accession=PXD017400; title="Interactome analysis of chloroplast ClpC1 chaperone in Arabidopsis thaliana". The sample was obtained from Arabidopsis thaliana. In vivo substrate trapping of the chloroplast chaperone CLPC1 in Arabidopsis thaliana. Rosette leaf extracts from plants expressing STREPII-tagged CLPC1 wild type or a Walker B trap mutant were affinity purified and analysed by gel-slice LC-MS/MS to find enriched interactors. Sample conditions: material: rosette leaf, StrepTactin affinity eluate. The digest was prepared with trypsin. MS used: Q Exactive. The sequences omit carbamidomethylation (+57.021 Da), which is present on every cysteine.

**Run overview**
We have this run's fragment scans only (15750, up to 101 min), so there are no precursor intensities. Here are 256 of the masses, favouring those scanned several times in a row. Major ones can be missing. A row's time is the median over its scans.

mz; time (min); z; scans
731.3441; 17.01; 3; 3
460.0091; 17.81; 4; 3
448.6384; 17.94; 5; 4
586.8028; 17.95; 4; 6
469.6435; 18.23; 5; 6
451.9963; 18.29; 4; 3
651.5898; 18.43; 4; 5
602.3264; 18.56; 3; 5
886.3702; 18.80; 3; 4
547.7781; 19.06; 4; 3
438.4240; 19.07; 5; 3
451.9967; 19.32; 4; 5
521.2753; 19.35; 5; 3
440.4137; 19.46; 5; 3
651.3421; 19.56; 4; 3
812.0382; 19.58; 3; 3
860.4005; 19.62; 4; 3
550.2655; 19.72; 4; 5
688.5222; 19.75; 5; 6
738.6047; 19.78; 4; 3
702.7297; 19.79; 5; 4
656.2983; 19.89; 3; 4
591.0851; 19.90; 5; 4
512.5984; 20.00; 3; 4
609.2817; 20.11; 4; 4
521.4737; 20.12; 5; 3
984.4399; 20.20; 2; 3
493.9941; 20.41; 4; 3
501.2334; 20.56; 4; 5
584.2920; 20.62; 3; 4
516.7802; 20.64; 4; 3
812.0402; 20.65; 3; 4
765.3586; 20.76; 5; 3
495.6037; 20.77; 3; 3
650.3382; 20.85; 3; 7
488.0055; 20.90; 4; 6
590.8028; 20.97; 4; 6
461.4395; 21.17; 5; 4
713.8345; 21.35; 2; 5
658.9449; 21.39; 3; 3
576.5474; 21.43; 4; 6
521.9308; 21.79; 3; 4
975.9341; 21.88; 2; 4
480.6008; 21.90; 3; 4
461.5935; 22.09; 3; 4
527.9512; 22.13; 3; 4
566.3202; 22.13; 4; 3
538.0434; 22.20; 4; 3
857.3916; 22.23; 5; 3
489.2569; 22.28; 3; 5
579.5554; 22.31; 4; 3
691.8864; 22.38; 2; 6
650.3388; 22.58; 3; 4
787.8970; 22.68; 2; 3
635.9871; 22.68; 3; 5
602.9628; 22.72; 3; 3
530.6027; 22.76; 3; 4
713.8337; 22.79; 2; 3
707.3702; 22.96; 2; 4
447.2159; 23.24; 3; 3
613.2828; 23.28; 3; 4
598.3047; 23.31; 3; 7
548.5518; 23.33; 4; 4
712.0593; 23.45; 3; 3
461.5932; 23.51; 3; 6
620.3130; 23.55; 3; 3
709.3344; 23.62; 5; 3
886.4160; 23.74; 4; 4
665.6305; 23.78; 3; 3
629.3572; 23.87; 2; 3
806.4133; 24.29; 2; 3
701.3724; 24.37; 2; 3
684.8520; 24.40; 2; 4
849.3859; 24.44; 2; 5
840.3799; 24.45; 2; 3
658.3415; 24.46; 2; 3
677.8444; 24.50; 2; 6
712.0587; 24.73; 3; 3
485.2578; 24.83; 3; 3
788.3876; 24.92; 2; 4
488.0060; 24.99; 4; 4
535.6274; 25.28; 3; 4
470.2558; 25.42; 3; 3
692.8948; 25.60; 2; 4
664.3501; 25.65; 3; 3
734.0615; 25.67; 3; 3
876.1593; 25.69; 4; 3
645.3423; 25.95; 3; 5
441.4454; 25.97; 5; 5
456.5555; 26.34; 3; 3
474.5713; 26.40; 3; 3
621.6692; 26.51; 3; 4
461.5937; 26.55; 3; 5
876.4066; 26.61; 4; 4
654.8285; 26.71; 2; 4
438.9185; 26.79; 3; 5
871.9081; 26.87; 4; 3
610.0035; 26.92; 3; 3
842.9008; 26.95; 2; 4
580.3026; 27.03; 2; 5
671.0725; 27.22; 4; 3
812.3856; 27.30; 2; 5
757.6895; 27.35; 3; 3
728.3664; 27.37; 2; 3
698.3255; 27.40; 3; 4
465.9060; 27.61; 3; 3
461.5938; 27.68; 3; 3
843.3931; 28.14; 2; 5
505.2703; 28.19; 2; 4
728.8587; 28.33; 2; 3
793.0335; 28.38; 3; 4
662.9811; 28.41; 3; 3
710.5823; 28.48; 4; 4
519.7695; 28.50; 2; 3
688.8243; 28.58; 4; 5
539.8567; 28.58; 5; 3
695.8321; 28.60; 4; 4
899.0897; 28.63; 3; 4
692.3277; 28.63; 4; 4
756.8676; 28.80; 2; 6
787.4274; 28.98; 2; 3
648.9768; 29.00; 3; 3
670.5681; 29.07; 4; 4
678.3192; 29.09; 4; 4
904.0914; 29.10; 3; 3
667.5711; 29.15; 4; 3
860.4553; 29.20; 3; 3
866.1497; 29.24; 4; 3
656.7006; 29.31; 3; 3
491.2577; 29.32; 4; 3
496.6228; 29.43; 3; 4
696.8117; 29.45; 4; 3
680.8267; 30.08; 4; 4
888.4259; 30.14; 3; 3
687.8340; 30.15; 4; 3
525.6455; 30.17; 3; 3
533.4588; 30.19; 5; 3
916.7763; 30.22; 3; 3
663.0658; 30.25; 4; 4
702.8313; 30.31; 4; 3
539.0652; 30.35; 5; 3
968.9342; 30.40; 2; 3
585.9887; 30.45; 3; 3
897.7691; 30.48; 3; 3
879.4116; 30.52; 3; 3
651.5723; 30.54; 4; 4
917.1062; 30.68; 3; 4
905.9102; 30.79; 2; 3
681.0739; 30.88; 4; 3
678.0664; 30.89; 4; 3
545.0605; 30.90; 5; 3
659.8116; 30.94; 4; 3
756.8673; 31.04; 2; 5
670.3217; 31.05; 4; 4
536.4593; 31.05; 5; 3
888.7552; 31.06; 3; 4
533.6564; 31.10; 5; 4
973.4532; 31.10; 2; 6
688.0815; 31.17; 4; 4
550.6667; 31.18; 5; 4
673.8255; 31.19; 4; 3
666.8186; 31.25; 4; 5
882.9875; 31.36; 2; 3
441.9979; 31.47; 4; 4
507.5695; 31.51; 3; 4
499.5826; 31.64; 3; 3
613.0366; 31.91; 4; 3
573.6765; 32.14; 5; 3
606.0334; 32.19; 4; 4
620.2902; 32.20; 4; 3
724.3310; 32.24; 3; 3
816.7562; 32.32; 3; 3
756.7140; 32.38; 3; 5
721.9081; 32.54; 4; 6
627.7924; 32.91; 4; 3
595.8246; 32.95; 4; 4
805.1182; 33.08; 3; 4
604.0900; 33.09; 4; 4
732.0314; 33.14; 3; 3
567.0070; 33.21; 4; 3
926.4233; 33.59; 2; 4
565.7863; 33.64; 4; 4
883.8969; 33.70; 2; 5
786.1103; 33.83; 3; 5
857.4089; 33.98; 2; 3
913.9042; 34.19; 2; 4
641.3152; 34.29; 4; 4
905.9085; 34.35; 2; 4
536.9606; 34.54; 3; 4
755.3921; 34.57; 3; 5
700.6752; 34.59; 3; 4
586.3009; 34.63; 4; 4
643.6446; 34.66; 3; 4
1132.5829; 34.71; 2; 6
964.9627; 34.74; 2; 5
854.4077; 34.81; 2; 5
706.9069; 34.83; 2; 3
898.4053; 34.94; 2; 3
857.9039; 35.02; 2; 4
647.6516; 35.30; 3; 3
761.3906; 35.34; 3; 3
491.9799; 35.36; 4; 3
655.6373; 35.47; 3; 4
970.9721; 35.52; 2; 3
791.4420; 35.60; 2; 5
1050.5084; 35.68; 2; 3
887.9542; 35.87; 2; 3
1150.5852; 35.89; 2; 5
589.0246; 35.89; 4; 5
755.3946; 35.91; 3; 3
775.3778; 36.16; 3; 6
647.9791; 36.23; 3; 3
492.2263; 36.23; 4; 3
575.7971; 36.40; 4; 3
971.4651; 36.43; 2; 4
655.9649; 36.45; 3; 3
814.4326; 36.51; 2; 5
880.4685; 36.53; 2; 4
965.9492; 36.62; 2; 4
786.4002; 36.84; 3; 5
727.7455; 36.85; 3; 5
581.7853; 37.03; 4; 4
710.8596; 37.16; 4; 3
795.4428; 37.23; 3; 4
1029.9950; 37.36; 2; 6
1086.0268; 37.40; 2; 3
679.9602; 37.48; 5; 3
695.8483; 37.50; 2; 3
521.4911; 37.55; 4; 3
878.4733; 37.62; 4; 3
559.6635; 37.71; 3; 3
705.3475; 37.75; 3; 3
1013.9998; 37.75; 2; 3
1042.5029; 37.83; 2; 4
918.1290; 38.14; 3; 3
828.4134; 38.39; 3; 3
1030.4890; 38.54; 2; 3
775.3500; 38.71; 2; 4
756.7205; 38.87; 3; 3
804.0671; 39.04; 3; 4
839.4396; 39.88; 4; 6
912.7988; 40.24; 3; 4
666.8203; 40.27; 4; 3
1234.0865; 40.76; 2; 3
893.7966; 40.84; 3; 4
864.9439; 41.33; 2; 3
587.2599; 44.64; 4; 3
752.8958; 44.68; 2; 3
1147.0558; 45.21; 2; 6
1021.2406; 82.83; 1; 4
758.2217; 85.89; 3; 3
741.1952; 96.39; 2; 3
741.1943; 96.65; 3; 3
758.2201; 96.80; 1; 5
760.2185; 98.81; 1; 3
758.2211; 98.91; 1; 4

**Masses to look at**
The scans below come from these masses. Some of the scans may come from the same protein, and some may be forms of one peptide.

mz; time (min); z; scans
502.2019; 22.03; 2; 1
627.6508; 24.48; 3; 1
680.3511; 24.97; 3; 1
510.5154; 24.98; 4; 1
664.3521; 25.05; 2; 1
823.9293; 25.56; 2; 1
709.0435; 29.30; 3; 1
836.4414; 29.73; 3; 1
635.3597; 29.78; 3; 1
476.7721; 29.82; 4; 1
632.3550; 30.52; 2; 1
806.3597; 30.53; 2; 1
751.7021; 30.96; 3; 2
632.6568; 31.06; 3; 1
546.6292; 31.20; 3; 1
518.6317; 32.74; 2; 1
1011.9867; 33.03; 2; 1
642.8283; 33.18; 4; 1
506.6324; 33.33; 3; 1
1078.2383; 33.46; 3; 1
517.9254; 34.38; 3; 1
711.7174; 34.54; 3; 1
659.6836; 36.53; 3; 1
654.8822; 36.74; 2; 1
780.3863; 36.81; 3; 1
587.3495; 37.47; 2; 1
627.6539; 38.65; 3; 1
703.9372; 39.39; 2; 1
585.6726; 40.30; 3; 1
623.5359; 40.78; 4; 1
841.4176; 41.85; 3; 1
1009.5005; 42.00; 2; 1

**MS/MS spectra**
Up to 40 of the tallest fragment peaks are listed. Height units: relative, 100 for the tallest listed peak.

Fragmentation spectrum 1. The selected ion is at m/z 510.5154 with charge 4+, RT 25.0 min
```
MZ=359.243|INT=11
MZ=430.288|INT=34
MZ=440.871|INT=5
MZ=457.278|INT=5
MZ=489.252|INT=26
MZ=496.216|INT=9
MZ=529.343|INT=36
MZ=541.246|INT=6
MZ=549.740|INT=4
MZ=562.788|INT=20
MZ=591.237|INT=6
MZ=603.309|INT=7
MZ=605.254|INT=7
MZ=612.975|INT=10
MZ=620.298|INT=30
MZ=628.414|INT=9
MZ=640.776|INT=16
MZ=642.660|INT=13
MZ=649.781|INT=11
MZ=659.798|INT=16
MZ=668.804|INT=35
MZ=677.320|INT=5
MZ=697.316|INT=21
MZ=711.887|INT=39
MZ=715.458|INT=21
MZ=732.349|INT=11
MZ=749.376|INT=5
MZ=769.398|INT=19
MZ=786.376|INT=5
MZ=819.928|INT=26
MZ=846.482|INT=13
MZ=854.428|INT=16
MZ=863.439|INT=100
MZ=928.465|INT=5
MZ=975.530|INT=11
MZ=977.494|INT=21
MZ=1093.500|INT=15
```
Fragment annotation: 359.243 = y3+ +ALR; 529.343 = y5+ +VA; 628.414 = y6+ +V; 715.458 = y7+ +S; 846.482 = y8+ +M; 975.530 = y9+ +E; 711.887 = y13++; 769.398 = y14++ +D; 819.928 = y15++ +T; 863.439 = y16++ +S; 642.660 = y18+++ +AE; 854.428 = y16-H2O++; 697.316 = b13-H2O++
Peptide call: IAESTDGRPHEMSVVAALR
Probability correct: 99%
Protein: Metal ion-binding protein (At3g62010, F4IX22)

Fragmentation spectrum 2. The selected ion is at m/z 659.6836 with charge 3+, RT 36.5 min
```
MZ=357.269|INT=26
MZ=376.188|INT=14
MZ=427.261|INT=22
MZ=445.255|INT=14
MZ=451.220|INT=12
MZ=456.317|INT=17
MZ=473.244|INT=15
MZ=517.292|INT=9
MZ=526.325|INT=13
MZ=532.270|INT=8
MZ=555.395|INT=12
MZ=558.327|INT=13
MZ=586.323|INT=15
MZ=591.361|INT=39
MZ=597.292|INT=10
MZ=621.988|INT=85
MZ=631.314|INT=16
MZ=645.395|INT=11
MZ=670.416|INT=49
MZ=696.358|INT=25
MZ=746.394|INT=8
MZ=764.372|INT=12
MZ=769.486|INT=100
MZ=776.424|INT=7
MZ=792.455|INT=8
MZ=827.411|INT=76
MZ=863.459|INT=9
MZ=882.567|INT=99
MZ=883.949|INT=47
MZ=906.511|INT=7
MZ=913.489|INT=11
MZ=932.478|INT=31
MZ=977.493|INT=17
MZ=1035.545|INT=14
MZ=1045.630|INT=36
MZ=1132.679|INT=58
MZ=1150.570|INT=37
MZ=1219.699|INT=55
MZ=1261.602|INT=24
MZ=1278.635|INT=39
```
Fragment annotation: 517.292 = y5+; 645.395 = y6+ +K; 792.455 = y7+ +F; 906.511 = y8+ +N; 1035.545 = y9+ +E; 1150.570 = y10+ +D; 1278.635 = y11+ +Q; 696.358 = y12++ +L; 827.411 = y14++ +DF; 883.949 = y15++ +L; 932.478 = y16++ +P; 621.988 = y16+++; 586.323 = b5+; 1261.602 = y11-NH3+; 631.314 = y11-NH3++; 558.327 = a5+; 376.188 = int(LDF)
Peptide call: IPLDFLQDENFKEAVAK
Probability correct: 99%
Protein: N-terminal acetyltransferase A complex auxiliary subunit NAA15 (NAA15, Q8VZM1)

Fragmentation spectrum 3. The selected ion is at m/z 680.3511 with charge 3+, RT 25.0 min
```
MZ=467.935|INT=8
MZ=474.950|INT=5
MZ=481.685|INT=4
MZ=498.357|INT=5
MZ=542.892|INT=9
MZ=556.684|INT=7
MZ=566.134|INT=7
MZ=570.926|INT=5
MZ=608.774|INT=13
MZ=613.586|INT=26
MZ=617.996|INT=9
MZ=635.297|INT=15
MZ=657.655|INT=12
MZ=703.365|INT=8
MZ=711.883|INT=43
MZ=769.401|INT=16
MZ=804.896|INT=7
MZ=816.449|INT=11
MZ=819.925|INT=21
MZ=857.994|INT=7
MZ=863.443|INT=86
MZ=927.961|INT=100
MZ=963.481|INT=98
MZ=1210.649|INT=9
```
Same neutral mass as scan 1, at another charge and at about the same time. Recurring here: scan 1's y13++, y14++, y15++ and y16++.
Fragment annotation: 711.883 = y13++; 769.401 = y14++ +D; 819.925 = y15++ +T; 863.443 = y16++ +S; 927.961 = y17++ +E; 963.481 = y18++ +A
Peptide call: IAESTDGRPHEMSVVAALR
Probability correct: 90%
Protein: Metal ion-binding protein (At3g62010, F4IX22)

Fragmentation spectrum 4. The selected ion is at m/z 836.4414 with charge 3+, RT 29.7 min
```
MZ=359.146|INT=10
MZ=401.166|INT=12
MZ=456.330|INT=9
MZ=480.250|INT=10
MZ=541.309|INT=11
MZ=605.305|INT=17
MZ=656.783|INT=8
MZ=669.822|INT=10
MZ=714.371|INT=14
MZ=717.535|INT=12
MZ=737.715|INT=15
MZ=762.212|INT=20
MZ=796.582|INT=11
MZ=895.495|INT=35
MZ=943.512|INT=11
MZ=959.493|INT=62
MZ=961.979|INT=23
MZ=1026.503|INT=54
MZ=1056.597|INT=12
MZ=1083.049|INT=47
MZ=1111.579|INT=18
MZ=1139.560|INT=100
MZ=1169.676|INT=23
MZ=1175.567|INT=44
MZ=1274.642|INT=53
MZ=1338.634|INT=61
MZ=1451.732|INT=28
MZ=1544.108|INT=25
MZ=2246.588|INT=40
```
Fragment annotation: 605.305 = y5+; 959.493 = y8+ +PEK; 480.250 = y8++; 1175.567 = y10+ +SE; 1338.634 = y11+ +Y; 669.822 = y11++; 1451.732 = y12+ +I; 961.979 = y17++; 1026.503 = y18++ +E; 1083.049 = y19++ +I; 943.512 = b9+; 1056.597 = b10+ +I; 1169.676 = b11+ +I; 541.309 = y5-CH4SO+; 895.495 = y8-CH4SO+; 1111.579 = y10-CH4SO+; 1274.642 = y11-CH4SO+
Peptide call: TKLIETGEAIIYSEPEKPVM[Oxidation]SR
Probability correct: 90%
Protein: Leucine--tRNA ligase, cytoplasmic (At1g09620, F4I116)

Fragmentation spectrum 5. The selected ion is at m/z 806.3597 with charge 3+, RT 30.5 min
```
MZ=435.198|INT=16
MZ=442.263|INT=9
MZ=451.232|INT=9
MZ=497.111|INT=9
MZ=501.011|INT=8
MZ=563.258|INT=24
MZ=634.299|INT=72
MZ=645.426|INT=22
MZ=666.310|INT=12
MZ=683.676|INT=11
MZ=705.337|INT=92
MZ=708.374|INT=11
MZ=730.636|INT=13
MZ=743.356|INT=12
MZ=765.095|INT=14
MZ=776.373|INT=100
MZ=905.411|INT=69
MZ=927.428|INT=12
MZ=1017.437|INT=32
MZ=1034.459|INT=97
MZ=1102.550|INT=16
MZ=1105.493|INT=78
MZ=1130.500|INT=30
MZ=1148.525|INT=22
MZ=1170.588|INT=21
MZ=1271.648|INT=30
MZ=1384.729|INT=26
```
Fragment annotation: 435.198 = y3+ +MER; 563.258 = y4+ +Q; 634.299 = y5+ +A; 705.337 = y6+ +A; 776.373 = y7+ +A; 905.411 = y8+ +E; 1034.459 = y9+ +E; 1105.493 = y10+ +A; 1148.525 = b10+; 927.428 = b17++; 1017.437 = b9-H2O+; 1130.500 = b10-H2O+
Peptide call: EFSAQDNKDLYAEEAAAQMER selected as M+1
Probability correct: 85%
Protein: Protein EXPORTIN 1B (XPO1B, F4IZR5)

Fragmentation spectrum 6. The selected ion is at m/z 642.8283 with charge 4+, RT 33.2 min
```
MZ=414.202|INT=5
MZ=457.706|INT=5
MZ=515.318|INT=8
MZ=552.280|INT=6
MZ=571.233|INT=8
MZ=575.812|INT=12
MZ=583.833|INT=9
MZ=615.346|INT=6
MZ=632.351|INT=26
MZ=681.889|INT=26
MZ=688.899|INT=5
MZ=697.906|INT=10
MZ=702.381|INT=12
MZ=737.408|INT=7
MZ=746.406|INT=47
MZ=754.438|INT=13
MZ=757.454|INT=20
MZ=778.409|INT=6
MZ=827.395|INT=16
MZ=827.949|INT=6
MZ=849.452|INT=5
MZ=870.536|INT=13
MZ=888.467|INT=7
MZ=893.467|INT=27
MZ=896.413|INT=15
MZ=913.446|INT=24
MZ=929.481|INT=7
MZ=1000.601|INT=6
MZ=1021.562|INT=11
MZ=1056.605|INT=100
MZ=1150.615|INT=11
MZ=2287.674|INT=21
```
Fragment annotation: 746.406 = y8+; 893.467 = y9+ +F; 1021.562 = y10+ +K; 1150.615 = y11+ +E; 575.812 = y11++; 632.351 = y12++ +L; 681.889 = y13++ +V; 827.949 = y15++ +YE; 827.395 = b9+; 414.202 = b9++; 457.706 = b10++ +S; 737.408 = y14-H2O++; 552.280 = b6-H2O+; 896.413 = b10-H2O+
Peptide call: GAKPESAADSYEVLEKFN[Deamidated]GASLVGK
Probability correct: 75%
Protein: Isoleucine--tRNA ligase, cytoplasmic (At4g10320, F4JLM5), if the peptide is right

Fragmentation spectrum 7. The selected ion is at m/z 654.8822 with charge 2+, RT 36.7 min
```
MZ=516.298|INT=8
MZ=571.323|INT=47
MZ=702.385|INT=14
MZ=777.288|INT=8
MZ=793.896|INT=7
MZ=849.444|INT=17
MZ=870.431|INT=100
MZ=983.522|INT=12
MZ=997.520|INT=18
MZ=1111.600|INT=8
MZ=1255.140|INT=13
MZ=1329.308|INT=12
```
Fragment annotation: 571.323 = y5+; 870.431 = y8+ +PSD; 983.522 = y9+ +L
Peptide call: VLLLPSDPLDAR
Probability correct: 90%
Protein: Peptide chain release factor APG3, chloroplastic (APG3, Q8RX79)

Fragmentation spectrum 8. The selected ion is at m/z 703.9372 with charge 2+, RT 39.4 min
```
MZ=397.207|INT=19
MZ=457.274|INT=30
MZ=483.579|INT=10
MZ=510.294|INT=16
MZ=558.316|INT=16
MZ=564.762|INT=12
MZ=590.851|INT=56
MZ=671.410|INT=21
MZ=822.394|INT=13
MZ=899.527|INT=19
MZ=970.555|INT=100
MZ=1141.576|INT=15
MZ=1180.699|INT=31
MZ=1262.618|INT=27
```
Fragment annotation: 457.274 = y4+; 558.316 = y5+ +T; 671.410 = y6+ +I; 899.527 = y8+ +DI; 970.555 = y9+ +A; 1180.699 = y11+ +PI; 590.851 = y11++; 397.207 = int(PIAD); 510.294 = int(PIADI)
Peptide call: LLPIADIITPNVK
Probability correct: 99%
Protein: Thiamine biosynthetic bifunctional enzyme TH1, chloroplastic (TH1, Q5M731)

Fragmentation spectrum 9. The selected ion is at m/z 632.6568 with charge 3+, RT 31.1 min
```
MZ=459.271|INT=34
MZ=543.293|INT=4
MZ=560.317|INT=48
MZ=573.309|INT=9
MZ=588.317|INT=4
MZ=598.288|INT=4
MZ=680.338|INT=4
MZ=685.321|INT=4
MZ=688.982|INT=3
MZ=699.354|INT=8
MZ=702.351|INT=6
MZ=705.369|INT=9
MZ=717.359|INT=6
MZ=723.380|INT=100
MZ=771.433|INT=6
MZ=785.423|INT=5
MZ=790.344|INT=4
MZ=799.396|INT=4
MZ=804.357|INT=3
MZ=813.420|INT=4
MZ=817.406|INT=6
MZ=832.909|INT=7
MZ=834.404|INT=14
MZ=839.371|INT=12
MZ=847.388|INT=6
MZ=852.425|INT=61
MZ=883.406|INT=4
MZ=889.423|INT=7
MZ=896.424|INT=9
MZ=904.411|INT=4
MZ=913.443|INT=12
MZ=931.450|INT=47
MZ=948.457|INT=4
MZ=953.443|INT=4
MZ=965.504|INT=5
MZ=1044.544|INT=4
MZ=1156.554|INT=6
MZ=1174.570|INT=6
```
Fragment annotation: 459.271 = y4+; 560.317 = y5+ +T; 723.380 = y6+ +Y; 852.425 = y7+ +E; 965.504 = y8+ +L; 817.406 = b7+; 931.450 = b8+ +N; 1044.544 = b9+ +L; 543.293 = y5-NH3+; 705.369 = y6-H2O+; 834.404 = y7-H2O+; 832.909 = y14-NH3++; 799.396 = b7-H2O+; 913.443 = b8-H2O+; 1156.554 = b10-NH3+; 573.309 = int(PFTNL); 702.351 = int(PFTNLE)
Peptide call: DVEKPFTNLEYTGINR
Probability correct: 90%
Protein: Metal ion-binding protein (At3g62010, F4IX22)

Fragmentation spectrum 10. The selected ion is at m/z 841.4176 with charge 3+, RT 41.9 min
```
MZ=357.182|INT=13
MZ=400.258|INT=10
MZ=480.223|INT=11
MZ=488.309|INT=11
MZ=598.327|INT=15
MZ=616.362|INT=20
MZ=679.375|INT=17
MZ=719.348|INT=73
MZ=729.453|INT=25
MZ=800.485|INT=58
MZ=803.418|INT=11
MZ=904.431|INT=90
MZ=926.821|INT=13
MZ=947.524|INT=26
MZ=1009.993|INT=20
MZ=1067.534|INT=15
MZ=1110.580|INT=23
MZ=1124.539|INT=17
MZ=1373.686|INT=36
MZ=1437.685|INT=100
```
Fragment annotation: 488.309 = y4+; 616.362 = y5+ +Q; 729.453 = y6+ +L; 800.485 = y7+ +A; 947.524 = y8+ +M[Oxidation]; 1110.580 = y9+ +Y; 1437.685 = y12+ +PDD; 719.348 = y12++; 904.431 = y16++; 1373.686 = y12-CH4SO+; 598.327 = b7-H2O+; 1067.534 = b12-H2O+
Peptide call: GTGIVTSVPSDAPDDYM[Oxidation]ALQDLIK
Probability correct: 90%
Protein: Leucine--tRNA ligase, cytoplasmic (At1g09620, F4I116)

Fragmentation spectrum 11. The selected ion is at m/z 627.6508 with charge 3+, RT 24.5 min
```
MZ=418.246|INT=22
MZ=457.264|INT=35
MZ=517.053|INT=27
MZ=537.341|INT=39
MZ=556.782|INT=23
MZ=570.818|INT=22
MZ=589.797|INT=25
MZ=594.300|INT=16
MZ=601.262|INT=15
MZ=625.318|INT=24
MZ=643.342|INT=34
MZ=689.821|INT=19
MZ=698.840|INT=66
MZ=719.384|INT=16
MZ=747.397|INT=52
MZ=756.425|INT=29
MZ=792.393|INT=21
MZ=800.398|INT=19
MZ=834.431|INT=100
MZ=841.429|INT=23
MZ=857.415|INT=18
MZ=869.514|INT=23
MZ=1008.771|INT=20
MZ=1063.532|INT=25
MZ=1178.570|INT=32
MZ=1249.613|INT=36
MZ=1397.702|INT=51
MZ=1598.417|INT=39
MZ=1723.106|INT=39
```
Fragment annotation: 418.246 = y3+ +KDR; 747.397 = y6+ +SEI; 834.431 = y7+ +S; 1063.532 = y9+ +TQ; 1178.570 = y10+ +D; 589.797 = y10++; 1249.613 = y11+ +A; 698.840 = y12++ +F; 841.429 = y15++ +VSV; 643.342 = y5-NH3+; 689.821 = y12-H2O++; 800.398 = b8-H2O+
Peptide call: QAVSVFADTQSSEIKDR
Probability correct: 99%
Protein: Beta-adaptin-like protein A (BETAA-AD, Q9LDK9)

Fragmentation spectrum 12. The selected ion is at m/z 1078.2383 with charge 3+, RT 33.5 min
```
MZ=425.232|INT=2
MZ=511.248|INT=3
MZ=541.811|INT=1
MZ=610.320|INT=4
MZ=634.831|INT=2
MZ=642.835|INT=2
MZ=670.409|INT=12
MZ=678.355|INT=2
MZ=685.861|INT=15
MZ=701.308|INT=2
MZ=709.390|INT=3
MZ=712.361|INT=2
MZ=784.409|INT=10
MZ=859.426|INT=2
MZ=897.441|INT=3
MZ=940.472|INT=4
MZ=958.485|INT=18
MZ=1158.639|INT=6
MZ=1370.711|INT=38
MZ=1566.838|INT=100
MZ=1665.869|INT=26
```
Fragment annotation: 670.409 = y6+; 1158.639 = y11+; 1370.711 = y13+ +PD; 685.861 = y13++; 1566.838 = y15+ +PV; 859.426 = b8+; 958.485 = b9+ +V; 784.409 = b15++; 940.472 = b9-H2O+; 511.248 = int(PVEAN); 610.320 = int(PVEANV)
Peptide call: SKEVDATQVPVEANVVPVPDSTSNVPVVEVK
Probability correct: 60%
Protein: Protein TIC 62, chloroplastic (TIC62, Q8H0U5), if the peptide is right

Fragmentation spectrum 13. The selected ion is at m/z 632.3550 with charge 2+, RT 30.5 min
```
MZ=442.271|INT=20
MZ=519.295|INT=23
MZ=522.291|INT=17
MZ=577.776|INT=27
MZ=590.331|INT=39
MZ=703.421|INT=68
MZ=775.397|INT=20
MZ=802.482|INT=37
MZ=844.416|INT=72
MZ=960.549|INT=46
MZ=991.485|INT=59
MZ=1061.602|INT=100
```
Fragment annotation: 519.295 = y4+; 590.331 = y5+ +A; 703.421 = y6+ +I; 802.482 = y7+ +V; 960.549 = y9+ +GT; 1061.602 = y10+ +T; 522.291 = y10-H2O++
Peptide call: TTTGTVIACLVK
Probability correct: 99%
Protein: Metal ion-binding protein (At3g62010, F4IX22)

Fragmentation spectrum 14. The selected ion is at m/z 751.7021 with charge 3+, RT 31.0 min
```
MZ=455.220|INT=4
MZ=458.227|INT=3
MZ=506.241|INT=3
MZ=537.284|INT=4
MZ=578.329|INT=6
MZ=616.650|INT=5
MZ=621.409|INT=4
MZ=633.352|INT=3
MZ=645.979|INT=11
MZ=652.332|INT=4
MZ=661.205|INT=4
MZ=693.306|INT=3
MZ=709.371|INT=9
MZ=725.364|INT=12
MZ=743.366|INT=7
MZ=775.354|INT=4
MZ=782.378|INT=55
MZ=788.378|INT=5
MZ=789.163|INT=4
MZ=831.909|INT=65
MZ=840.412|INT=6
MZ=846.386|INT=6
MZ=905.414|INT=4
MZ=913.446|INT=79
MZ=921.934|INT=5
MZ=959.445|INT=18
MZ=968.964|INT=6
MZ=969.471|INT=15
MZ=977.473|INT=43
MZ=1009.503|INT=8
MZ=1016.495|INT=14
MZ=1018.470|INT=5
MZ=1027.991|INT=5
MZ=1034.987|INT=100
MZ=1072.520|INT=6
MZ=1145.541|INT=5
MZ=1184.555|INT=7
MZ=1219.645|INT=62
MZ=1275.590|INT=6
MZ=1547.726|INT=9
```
Fragment annotation: 725.364 = y11++; 782.378 = y12++ +N; 831.909 = y13++ +V; 913.446 = y14++ +Y; 977.473 = y15++ +Q; 1034.987 = y16++ +D; 1184.555 = y9-NH3+; 968.964 = y15-NH3++
Peptide call: ALDQYVNFTEQREELQNR
Probability correct: 90%
Protein: Structural maintenance of chromosomes protein 3 (SMC3, Q56YN8)

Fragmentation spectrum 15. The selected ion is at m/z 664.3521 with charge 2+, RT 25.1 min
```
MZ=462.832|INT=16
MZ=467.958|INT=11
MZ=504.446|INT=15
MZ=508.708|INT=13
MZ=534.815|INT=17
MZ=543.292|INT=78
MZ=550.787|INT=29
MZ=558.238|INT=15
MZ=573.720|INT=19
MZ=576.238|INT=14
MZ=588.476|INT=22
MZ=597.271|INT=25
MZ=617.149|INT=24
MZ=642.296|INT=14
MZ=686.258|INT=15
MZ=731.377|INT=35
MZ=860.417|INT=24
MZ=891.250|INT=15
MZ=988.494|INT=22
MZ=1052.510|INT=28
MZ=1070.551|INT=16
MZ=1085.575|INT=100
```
Fragment annotation: 731.377 = y6+; 860.417 = y7+ +E; 988.494 = y8+ +K; 1085.575 = y9+ +P; 543.292 = y9++
Peptide call: [Acetyl]-SIPKEPEQVMK
Probability correct: 90%
Protein: Metal ion-binding protein (At3g62010, F4IX22)

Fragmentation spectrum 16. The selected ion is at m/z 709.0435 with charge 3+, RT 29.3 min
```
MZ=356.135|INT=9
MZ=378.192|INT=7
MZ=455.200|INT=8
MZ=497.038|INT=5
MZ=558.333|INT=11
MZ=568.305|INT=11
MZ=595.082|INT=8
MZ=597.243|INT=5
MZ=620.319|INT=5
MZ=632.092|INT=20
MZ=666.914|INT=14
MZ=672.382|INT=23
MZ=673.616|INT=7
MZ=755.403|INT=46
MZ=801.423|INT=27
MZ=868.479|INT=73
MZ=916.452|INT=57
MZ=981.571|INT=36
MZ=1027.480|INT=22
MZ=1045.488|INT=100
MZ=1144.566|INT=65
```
Fragment annotation: 558.333 = y5+; 672.382 = y6+ +N; 801.423 = y7+ +E; 916.452 = y8+ +D; 1045.488 = y9+ +E; 1144.566 = y10+ +V; 755.403 = b7+; 868.479 = b8+ +L; 981.571 = b9+ +I; 1027.480 = y9-H2O+; 620.319 = y11-H2O++
Peptide call: TAKPEEVLIVEDENGNIVR
Probability correct: 90%
Protein: Protein EXPORTIN 1B (XPO1B, F4IZR5)

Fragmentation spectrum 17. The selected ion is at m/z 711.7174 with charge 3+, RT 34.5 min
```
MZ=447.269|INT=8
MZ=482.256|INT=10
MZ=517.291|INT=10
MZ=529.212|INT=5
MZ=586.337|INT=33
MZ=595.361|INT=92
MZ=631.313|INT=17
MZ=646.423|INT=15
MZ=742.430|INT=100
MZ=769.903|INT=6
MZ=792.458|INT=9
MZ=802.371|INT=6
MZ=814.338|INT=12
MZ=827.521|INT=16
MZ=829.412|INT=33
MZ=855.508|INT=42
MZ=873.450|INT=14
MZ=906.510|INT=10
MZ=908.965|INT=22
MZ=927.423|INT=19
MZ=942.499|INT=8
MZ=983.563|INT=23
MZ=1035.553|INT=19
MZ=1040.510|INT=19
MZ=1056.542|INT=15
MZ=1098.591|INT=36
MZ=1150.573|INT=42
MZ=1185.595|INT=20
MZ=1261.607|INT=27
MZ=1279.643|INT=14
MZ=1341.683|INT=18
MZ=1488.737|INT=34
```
Compared with scan 2, this peptide measures about 156.10 Da heavier. Recurring here: that scan's y5+, y7+, y8+, y9+ and y10+. Shifted by that mass: scan 2's b5+ to 742.430 (b6+ here).
Fragment annotation: 517.291 = y5+; 792.458 = y7+ +FK; 906.510 = y8+ +N; 1035.553 = y9+ +E; 1150.573 = y10+ +D; 769.903 = y13++ +FLQ; 595.361 = b5+; 742.430 = b6+ +F; 855.508 = b7+ +L; 983.563 = b8+ +Q; 1098.591 = b9+ +D; 1341.683 = b11+ +EN; 1488.737 = b12+ +F; 873.450 = b14++ +KE; 908.965 = b15++ +A; 1261.607 = y11-NH3+; 631.313 = y11-NH3++
Peptide call: RIPLDFLQDENFKEAVAK
Probability correct: 99%
Protein: N-terminal acetyltransferase A complex auxiliary subunit NAA15 (NAA15, Q8VZM1)

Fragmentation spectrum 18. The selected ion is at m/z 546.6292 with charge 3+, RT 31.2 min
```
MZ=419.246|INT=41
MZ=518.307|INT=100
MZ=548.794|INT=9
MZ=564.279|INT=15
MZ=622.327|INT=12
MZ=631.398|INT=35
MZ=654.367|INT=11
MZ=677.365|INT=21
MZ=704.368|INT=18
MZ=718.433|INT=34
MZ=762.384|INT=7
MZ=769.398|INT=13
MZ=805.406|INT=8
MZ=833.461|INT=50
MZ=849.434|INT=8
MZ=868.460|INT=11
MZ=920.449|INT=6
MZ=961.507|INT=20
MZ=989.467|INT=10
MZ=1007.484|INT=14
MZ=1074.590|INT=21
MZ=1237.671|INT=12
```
Fragment annotation: 419.246 = y3+ +LMR; 518.307 = y4+ +V; 631.398 = y5+ +I; 718.433 = y6+ +S; 833.461 = y7+ +D; 961.507 = y8+ +Q; 1074.590 = y9+ +L; 1237.671 = y10+ +Y; 564.279 = b5+; 677.365 = b6+ +L; 805.406 = b7+ +Q; 920.449 = b8+ +D; 1007.484 = b9+ +S; 989.467 = b9-H2O+
Peptide call: SANKYLQDSIVLMR
Probability correct: 99%
Protein: Leucine--tRNA ligase, cytoplasmic (At1g09620, F4I116)

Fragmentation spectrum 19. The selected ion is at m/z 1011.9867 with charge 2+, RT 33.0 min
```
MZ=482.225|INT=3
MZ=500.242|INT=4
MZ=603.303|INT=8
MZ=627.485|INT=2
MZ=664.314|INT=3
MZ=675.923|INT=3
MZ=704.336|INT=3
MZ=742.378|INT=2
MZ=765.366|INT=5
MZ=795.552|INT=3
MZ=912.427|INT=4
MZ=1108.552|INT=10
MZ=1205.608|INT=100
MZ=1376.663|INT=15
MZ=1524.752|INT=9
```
Fragment annotation: 664.314 = y6+; 765.366 = y7+ +T; 912.427 = y8+ +F; 1108.552 = y10+ +PV; 1205.608 = y11+ +P; 603.303 = y11++; 1376.663 = y13+ +GN; 500.242 = b4+; 704.336 = b6+ +FG; 482.225 = b4-H2O+
Peptide call: EIEQFGNPPVFTAEDTTK
Probability correct: 90%
Protein: Leucine--tRNA ligase, cytoplasmic (At1g09620, F4I116)

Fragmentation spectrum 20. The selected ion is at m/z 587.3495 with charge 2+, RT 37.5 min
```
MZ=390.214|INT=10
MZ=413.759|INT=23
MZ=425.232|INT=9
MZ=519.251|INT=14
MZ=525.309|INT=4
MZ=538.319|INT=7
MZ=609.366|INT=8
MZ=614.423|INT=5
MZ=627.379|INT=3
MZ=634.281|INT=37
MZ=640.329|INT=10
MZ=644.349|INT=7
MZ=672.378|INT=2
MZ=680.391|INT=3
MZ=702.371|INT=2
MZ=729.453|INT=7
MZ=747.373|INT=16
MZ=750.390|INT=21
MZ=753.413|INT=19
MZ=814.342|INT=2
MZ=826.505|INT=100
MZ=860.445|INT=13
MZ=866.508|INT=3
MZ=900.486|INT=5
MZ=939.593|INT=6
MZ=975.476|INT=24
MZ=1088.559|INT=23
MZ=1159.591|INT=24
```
Fragment annotation: 614.423 = y6+; 729.453 = y7+ +D; 826.505 = y8+ +P; 413.759 = y8++; 939.593 = y9+ +I; 609.366 = int(PDLVIA)
Peptide call: SFIPDLVIAAK
Probability correct: 90%
Protein: Protein EXPORTIN 1B (XPO1B, F4IZR5)

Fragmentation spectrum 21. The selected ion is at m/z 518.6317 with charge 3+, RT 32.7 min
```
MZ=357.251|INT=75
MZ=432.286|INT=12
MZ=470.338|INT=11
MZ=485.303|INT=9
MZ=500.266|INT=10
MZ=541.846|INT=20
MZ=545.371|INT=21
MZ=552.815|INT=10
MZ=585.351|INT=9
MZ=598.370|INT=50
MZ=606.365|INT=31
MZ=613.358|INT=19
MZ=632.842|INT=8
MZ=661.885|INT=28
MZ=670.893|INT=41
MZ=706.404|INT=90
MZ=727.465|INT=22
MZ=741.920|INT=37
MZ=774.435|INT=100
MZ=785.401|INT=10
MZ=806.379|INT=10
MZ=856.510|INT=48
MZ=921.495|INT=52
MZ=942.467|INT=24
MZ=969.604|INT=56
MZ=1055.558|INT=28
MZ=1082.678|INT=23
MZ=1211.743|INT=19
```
Fragment annotation: 357.251 = y3+ +PLK; 470.338 = y4+ +I; 727.465 = y6+ +KE; 856.510 = y7+ +E; 969.604 = y8+ +L; 485.303 = y8++; 1082.678 = y9+ +L; 541.846 = y9++; 1211.743 = y10+ +E; 606.365 = y10++; 670.893 = y11++ +E; 706.404 = y12++ +A; 741.920 = y13++ +A; 661.885 = y11-H2O++
Peptide call: AAAEELLEKEIPLK
Probability correct: 99%
Protein: Small ribosomal subunit protein bS1c (RPS1, Q93VC7)

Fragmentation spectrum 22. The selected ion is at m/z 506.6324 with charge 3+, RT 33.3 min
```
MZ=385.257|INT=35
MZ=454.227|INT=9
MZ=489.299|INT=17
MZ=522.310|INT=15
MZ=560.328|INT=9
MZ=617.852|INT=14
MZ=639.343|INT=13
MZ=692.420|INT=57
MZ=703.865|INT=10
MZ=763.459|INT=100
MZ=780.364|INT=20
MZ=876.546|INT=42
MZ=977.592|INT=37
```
Fragment annotation: 385.257 = y3+ +PLR; 522.310 = y4+ +H; 692.420 = y6+ +GL; 763.459 = y7+ +A; 876.546 = y8+ +I; 977.592 = y9+ +T; 489.299 = y9++; 617.852 = y12++ +DAA
Peptide call: AVLDAATIAGLHPLR
Probability correct: 99%
Protein: Heat shock 70 kDa protein 14 (HSP70-14, Q9S7C0)

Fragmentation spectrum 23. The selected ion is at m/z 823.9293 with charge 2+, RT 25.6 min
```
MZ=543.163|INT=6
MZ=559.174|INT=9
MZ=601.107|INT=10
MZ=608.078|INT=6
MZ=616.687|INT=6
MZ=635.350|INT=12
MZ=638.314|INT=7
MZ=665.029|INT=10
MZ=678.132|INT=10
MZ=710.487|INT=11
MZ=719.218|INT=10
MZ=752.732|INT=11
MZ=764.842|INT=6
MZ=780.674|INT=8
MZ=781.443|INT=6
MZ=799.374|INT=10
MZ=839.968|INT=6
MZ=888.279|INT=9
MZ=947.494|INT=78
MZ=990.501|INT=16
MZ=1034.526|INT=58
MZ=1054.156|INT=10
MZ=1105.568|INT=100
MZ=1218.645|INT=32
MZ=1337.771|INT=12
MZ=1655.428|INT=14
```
Fragment annotation: 635.350 = y5+; 947.494 = y8+ +PSQ; 1034.526 = y9+ +S; 1105.568 = y10+ +A; 1218.645 = y11+ +L
Peptide call: VNSQLASPSQPYSLR
Probability correct: 90%
Protein: Guanine nucleotide exchange factor SPIKE 1 (SPK1, Q8SAB7)

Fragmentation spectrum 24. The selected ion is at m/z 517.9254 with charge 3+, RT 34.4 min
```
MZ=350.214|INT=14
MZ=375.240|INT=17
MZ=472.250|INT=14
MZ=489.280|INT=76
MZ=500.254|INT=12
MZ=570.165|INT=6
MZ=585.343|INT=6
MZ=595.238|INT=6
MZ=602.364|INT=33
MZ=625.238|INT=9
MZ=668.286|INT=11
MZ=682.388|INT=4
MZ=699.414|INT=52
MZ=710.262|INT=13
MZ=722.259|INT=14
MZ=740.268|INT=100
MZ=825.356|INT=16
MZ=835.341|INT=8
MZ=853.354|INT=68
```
Fragment annotation: 375.240 = y3+ +ISR; 489.280 = y4+ +N; 602.364 = y5+ +L; 699.414 = y6+ +P; 350.214 = y6++; 625.238 = b6+; 740.268 = b7+ +D; 853.354 = b8+ +L; 472.250 = y4-NH3+; 585.343 = y5-NH3+; 682.388 = y6-NH3+; 722.259 = b7-H2O+; 835.341 = b8-H2O+; 825.356 = a8+
Peptide call: GIVDSEDLPLNISR and an aluminium ion in place of three protons (+23.958 Da), position not fixed by the fragments
Probability correct: 40%
Protein: Heat shock protein 90-2 (HSP90-2, P55737) (or a close relative), if the peptide is right

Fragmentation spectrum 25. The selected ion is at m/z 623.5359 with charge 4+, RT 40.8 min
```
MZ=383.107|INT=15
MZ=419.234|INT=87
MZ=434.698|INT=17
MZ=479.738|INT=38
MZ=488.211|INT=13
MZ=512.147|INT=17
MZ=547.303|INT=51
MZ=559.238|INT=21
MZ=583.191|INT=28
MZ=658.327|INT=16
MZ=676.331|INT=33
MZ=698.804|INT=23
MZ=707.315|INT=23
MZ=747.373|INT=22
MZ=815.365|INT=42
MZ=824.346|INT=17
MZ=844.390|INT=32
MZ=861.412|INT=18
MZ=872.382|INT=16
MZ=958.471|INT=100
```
Fragment annotation: 419.234 = y3+ +PFR; 547.303 = y4+ +Q; 676.331 = y5+ +E; 747.373 = y6+ +A; 861.412 = y7+ +N; 958.471 = y8+ +P; 479.738 = y8++; 383.107 = b4+; 512.147 = b5+ +E; 583.191 = b6+ +A; 824.346 = b8+ +LQ; 658.327 = y5-H2O+; 844.390 = y7-NH3+
Peptide call: SAAEEALQSFSGVTMPNAEQPFR + an aluminium ion in place of three protons (+23.958 Da) (site open)
Probability correct: 40%
Protein: Polyadenylate-binding protein RBP47A (RBP47A, F4I3B3), if the peptide is right

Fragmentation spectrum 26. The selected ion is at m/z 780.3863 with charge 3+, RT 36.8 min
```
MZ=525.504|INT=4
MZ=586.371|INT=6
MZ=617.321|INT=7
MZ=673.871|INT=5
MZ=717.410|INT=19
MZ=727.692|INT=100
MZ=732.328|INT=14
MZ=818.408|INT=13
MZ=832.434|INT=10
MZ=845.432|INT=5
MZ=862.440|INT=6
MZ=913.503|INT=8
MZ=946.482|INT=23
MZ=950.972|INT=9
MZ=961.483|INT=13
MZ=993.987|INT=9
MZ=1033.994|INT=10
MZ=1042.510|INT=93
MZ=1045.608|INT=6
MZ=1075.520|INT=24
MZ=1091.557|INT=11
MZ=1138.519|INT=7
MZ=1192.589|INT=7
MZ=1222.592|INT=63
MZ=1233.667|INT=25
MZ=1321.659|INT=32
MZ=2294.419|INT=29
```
Fragment annotation: 586.371 = y5+; 717.410 = y6+ +M; 832.434 = y7+ +D; 946.482 = y8+ +N; 1075.520 = y9+ +E; 1222.592 = y10+ +F; 1321.659 = y11+ +V; 818.408 = y14++ +ADK; 993.987 = y17++ +STY; 1042.510 = y18++ +P; 727.692 = y19+++ +P; 1033.994 = y18-NH3++
Peptide call: TGPPSTYADKVFENDMNIALR
Probability correct: 99%
Protein: Leucine--tRNA ligase, cytoplasmic (At1g09620, F4I116)

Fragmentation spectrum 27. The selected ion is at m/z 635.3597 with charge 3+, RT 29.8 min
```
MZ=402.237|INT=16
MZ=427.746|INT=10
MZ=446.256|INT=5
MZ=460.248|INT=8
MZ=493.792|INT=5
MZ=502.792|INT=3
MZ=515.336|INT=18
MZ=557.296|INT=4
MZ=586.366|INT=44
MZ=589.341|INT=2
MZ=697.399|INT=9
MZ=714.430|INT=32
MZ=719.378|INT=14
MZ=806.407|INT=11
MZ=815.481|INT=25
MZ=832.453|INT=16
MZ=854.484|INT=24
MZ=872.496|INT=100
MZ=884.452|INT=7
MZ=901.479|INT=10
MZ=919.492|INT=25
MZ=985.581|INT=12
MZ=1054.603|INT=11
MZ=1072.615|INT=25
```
Fragment annotation: 515.336 = y4+; 586.366 = y5+ +A; 714.430 = y6+ +Q; 815.481 = y7+ +T; 872.496 = y8+ +G; 985.581 = y9+ +I; 1072.615 = y10+ +S; 719.378 = b6+; 832.453 = b7+ +I; 919.492 = b8+ +S; 460.248 = b8++; 697.399 = y6-NH3+; 854.484 = y8-H2O+; 427.746 = y8-H2O++; 1054.603 = y10-H2O+; 901.479 = b8-H2O+
Peptide call: FKKDEAISIGTQALNLR
Probability correct: 99%
Protein: Leucine--tRNA ligase, cytoplasmic (At1g09620, F4I116)

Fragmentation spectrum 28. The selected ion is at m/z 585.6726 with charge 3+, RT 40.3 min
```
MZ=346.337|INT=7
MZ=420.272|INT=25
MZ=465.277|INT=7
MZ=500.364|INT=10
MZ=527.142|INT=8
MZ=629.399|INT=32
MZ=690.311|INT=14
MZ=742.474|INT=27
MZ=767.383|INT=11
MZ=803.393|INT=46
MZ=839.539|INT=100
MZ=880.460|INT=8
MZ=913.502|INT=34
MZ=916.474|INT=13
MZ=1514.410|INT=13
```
Fragment annotation: 500.364 = y4+; 629.399 = y5+ +E; 839.539 = y7+ +PL; 420.272 = y7++; 690.311 = b8+; 803.393 = b9+ +L; 916.474 = b10+ +L
Peptide call: SGGSGKDTLLPLEVLLR
Probability correct: 90%
Protein: E3 ubiquitin-protein ligase listerin (At5g58410, Q9FGI1)

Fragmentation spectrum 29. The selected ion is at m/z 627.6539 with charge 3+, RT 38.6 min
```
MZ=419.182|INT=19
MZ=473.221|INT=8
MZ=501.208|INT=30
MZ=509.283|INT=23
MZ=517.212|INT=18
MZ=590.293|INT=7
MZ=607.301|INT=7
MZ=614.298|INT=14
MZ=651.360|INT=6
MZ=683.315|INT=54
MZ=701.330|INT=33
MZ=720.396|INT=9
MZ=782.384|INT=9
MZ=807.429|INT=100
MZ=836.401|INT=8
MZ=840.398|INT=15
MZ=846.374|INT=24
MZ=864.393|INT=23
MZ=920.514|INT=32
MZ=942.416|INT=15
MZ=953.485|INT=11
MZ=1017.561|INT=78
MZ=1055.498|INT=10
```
Fragment annotation: 607.301 = y4+; 720.396 = y5+ +L; 807.429 = y6+ +S; 920.514 = y7+ +I; 1017.561 = y8+ +P; 509.283 = y8++; 501.208 = b4+; 614.298 = b5+ +I; 701.330 = b6+ +S; 864.393 = b7+ +Y; 590.293 = y4-NH3+; 683.315 = b6-H2O+; 846.374 = b7-H2O+; 836.401 = a7+
Peptide call: HSEFISYPISLW[Dioxidation]IEK
Probability correct: 85%
Protein: Heat shock protein 90-2 (HSP90-2, P55737) (or a close relative)

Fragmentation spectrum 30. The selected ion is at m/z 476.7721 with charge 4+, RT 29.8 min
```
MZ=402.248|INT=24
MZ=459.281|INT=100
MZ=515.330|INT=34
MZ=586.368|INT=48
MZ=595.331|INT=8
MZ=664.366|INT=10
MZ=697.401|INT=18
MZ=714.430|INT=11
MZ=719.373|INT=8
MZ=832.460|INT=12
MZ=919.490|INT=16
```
The same neutral mass as scan 27, in a different charge state and at about the same time. Shared peaks include scan 27's b6+, b7+, b8+, y4+, y5+ and y6+.
Fragment annotation: 402.248 = y3+ +NLR; 515.330 = y4+ +L; 586.368 = y5+ +A; 714.430 = y6+ +Q; 719.373 = b6+; 832.460 = b7+ +I; 919.490 = b8+ +S; 697.401 = y6-NH3+
Peptide call: FKKDEAISIGTQALNLR
Probability correct: 90%
Protein: Leucine--tRNA ligase, cytoplasmic (At1g09620, F4I116)

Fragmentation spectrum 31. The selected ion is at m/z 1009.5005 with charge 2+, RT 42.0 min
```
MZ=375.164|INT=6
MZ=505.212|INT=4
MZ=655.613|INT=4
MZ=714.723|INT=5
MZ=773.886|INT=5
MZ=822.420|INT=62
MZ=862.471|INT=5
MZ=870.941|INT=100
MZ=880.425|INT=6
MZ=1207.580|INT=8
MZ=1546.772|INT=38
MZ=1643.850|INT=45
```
Fragment annotation: 880.425 = y8+; 1207.580 = y11+ +VID; 1546.772 = y14+ +PLE; 773.886 = y14++; 1643.850 = y15+ +P; 822.420 = y15++; 870.941 = y16++ +P; 375.164 = b3+ +NYP
Peptide call: NYPPPLEVIDEYGADAVR
Probability correct: 90%
Protein: Isoleucine--tRNA ligase, cytoplasmic (At4g10320, F4JLM5)

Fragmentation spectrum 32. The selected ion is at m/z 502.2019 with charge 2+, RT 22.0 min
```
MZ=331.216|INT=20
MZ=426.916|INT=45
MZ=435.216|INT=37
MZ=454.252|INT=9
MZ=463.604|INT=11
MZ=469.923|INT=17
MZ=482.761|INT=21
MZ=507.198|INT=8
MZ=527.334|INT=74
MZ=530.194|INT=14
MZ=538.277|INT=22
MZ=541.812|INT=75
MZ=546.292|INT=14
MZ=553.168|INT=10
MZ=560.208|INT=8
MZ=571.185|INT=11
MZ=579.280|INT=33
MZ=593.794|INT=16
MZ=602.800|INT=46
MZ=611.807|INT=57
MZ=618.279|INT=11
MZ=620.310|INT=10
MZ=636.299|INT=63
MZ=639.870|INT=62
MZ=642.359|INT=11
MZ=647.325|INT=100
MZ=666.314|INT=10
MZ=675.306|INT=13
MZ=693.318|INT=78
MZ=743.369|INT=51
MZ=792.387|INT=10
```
Fragment annotation: no assignments
Peptide call: no confident match

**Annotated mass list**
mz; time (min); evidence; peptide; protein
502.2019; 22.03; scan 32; unassigned; -
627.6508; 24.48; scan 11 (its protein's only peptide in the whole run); QAVSVFADTQSSEIKDR; BETAA-AD (rests on one peptide)
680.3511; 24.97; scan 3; IAESTDGRPHEMSVVAALR; Metal ion-binding protein (F4IX22)
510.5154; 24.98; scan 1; IAESTDGRPHEMSVVAALR; Metal ion-binding protein (F4IX22)
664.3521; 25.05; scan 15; [Acetyl]-SIPKEPEQVMK; Metal ion-binding protein (F4IX22)
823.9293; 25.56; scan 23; VNSQLASPSQPYSLR; SPK1
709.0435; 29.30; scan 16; TAKPEEVLIVEDENGNIVR; XPO1B
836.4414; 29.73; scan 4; TKLIETGEAIIYSEPEKPVM[Oxidation]SR; At1g09620
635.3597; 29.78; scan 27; FKKDEAISIGTQALNLR; At1g09620
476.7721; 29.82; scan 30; FKKDEAISIGTQALNLR; At1g09620
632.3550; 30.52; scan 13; TTTGTVIACLVK; Metal ion-binding protein (F4IX22)
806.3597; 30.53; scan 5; EFSAQDNKDLYAEEAAAQMER selected as M+1; XPO1B
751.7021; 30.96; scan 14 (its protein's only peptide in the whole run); ALDQYVNFTEQREELQNR; SMC3 (rests on one peptide)
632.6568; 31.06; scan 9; DVEKPFTNLEYTGINR; Metal ion-binding protein (F4IX22)
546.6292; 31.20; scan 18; SANKYLQDSIVLMR; At1g09620
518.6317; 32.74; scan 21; AAAEELLEKEIPLK; RPS1
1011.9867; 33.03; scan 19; EIEQFGNPPVFTAEDTTK; At1g09620
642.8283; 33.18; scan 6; GAKPESAADSYEVLEKFN[Deamidated]GASLVGK (uncertain); At4g10320, if the peptide is right
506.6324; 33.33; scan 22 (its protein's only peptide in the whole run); AVLDAATIAGLHPLR; HSP70-14 (rests on one peptide)
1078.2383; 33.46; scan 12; SKEVDATQVPVEANVVPVPDSTSNVPVVEVK (uncertain); TIC62, if the peptide is right
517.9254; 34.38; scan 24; GIVDSEDLPLNISR, carrying an aluminium ion in place of three protons (+23.958 Da) at an undetermined site (only a guess); HSP90-2 (or a close relative), if the peptide is right
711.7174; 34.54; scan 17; RIPLDFLQDENFKEAVAK; NAA15
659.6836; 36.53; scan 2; IPLDFLQDENFKEAVAK; NAA15
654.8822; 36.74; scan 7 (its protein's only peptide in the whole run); VLLLPSDPLDAR; APG3 (rests on one peptide)
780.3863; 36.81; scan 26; TGPPSTYADKVFENDMNIALR; At1g09620
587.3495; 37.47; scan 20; SFIPDLVIAAK; XPO1B
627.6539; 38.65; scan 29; HSEFISYPISLW[Dioxidation]IEK; HSP90-2 (or a close relative)
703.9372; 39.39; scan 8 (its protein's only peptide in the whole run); LLPIADIITPNVK; TH1 (rests on one peptide)
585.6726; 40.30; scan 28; SGGSGKDTLLPLEVLLR; At5g58410
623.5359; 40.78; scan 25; SAAEEALQSFSGVTMPNAEQPFR + an aluminium ion in place of three protons (+23.958 Da) (site open) (only a guess); RBP47A, if the peptide is right
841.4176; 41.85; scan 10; GTGIVTSVPSDAPDDYM[Oxidation]ALQDLIK; At1g09620
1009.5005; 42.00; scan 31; NYPPPLEVIDEYGADAVR; At4g10320

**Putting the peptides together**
- Scans 1, 3, 9, 13 and 15: 4 peptides of Metal ion-binding protein (At3g62010, F4IX22). These scans cover residues 2-12, 107-122, 418-436 and 653-664 of its 1254 residues.
- Scans 2 and 17: 2 peptides of N-terminal acetyltransferase A complex auxiliary subunit NAA15 (NAA15, Q8VZM1). These scans cover residues 303-320 of its 897 residues.
- Scans 4, 10, 18, 19, 26, 27 and 30: 6 peptides of Leucine--tRNA ligase, cytoplasmic (At1g09620, F4I116). These scans cover residues 107-124, 389-412, 499-520, 785-805, 898-911 and 1005-1021 of its 1091 residues.
- Scans 5, 16 and 20: 3 peptides of Protein EXPORTIN 1B (XPO1B, F4IZR5). These scans cover residues 139-149, 428-446 and 1032-1052 of its 1076 residues.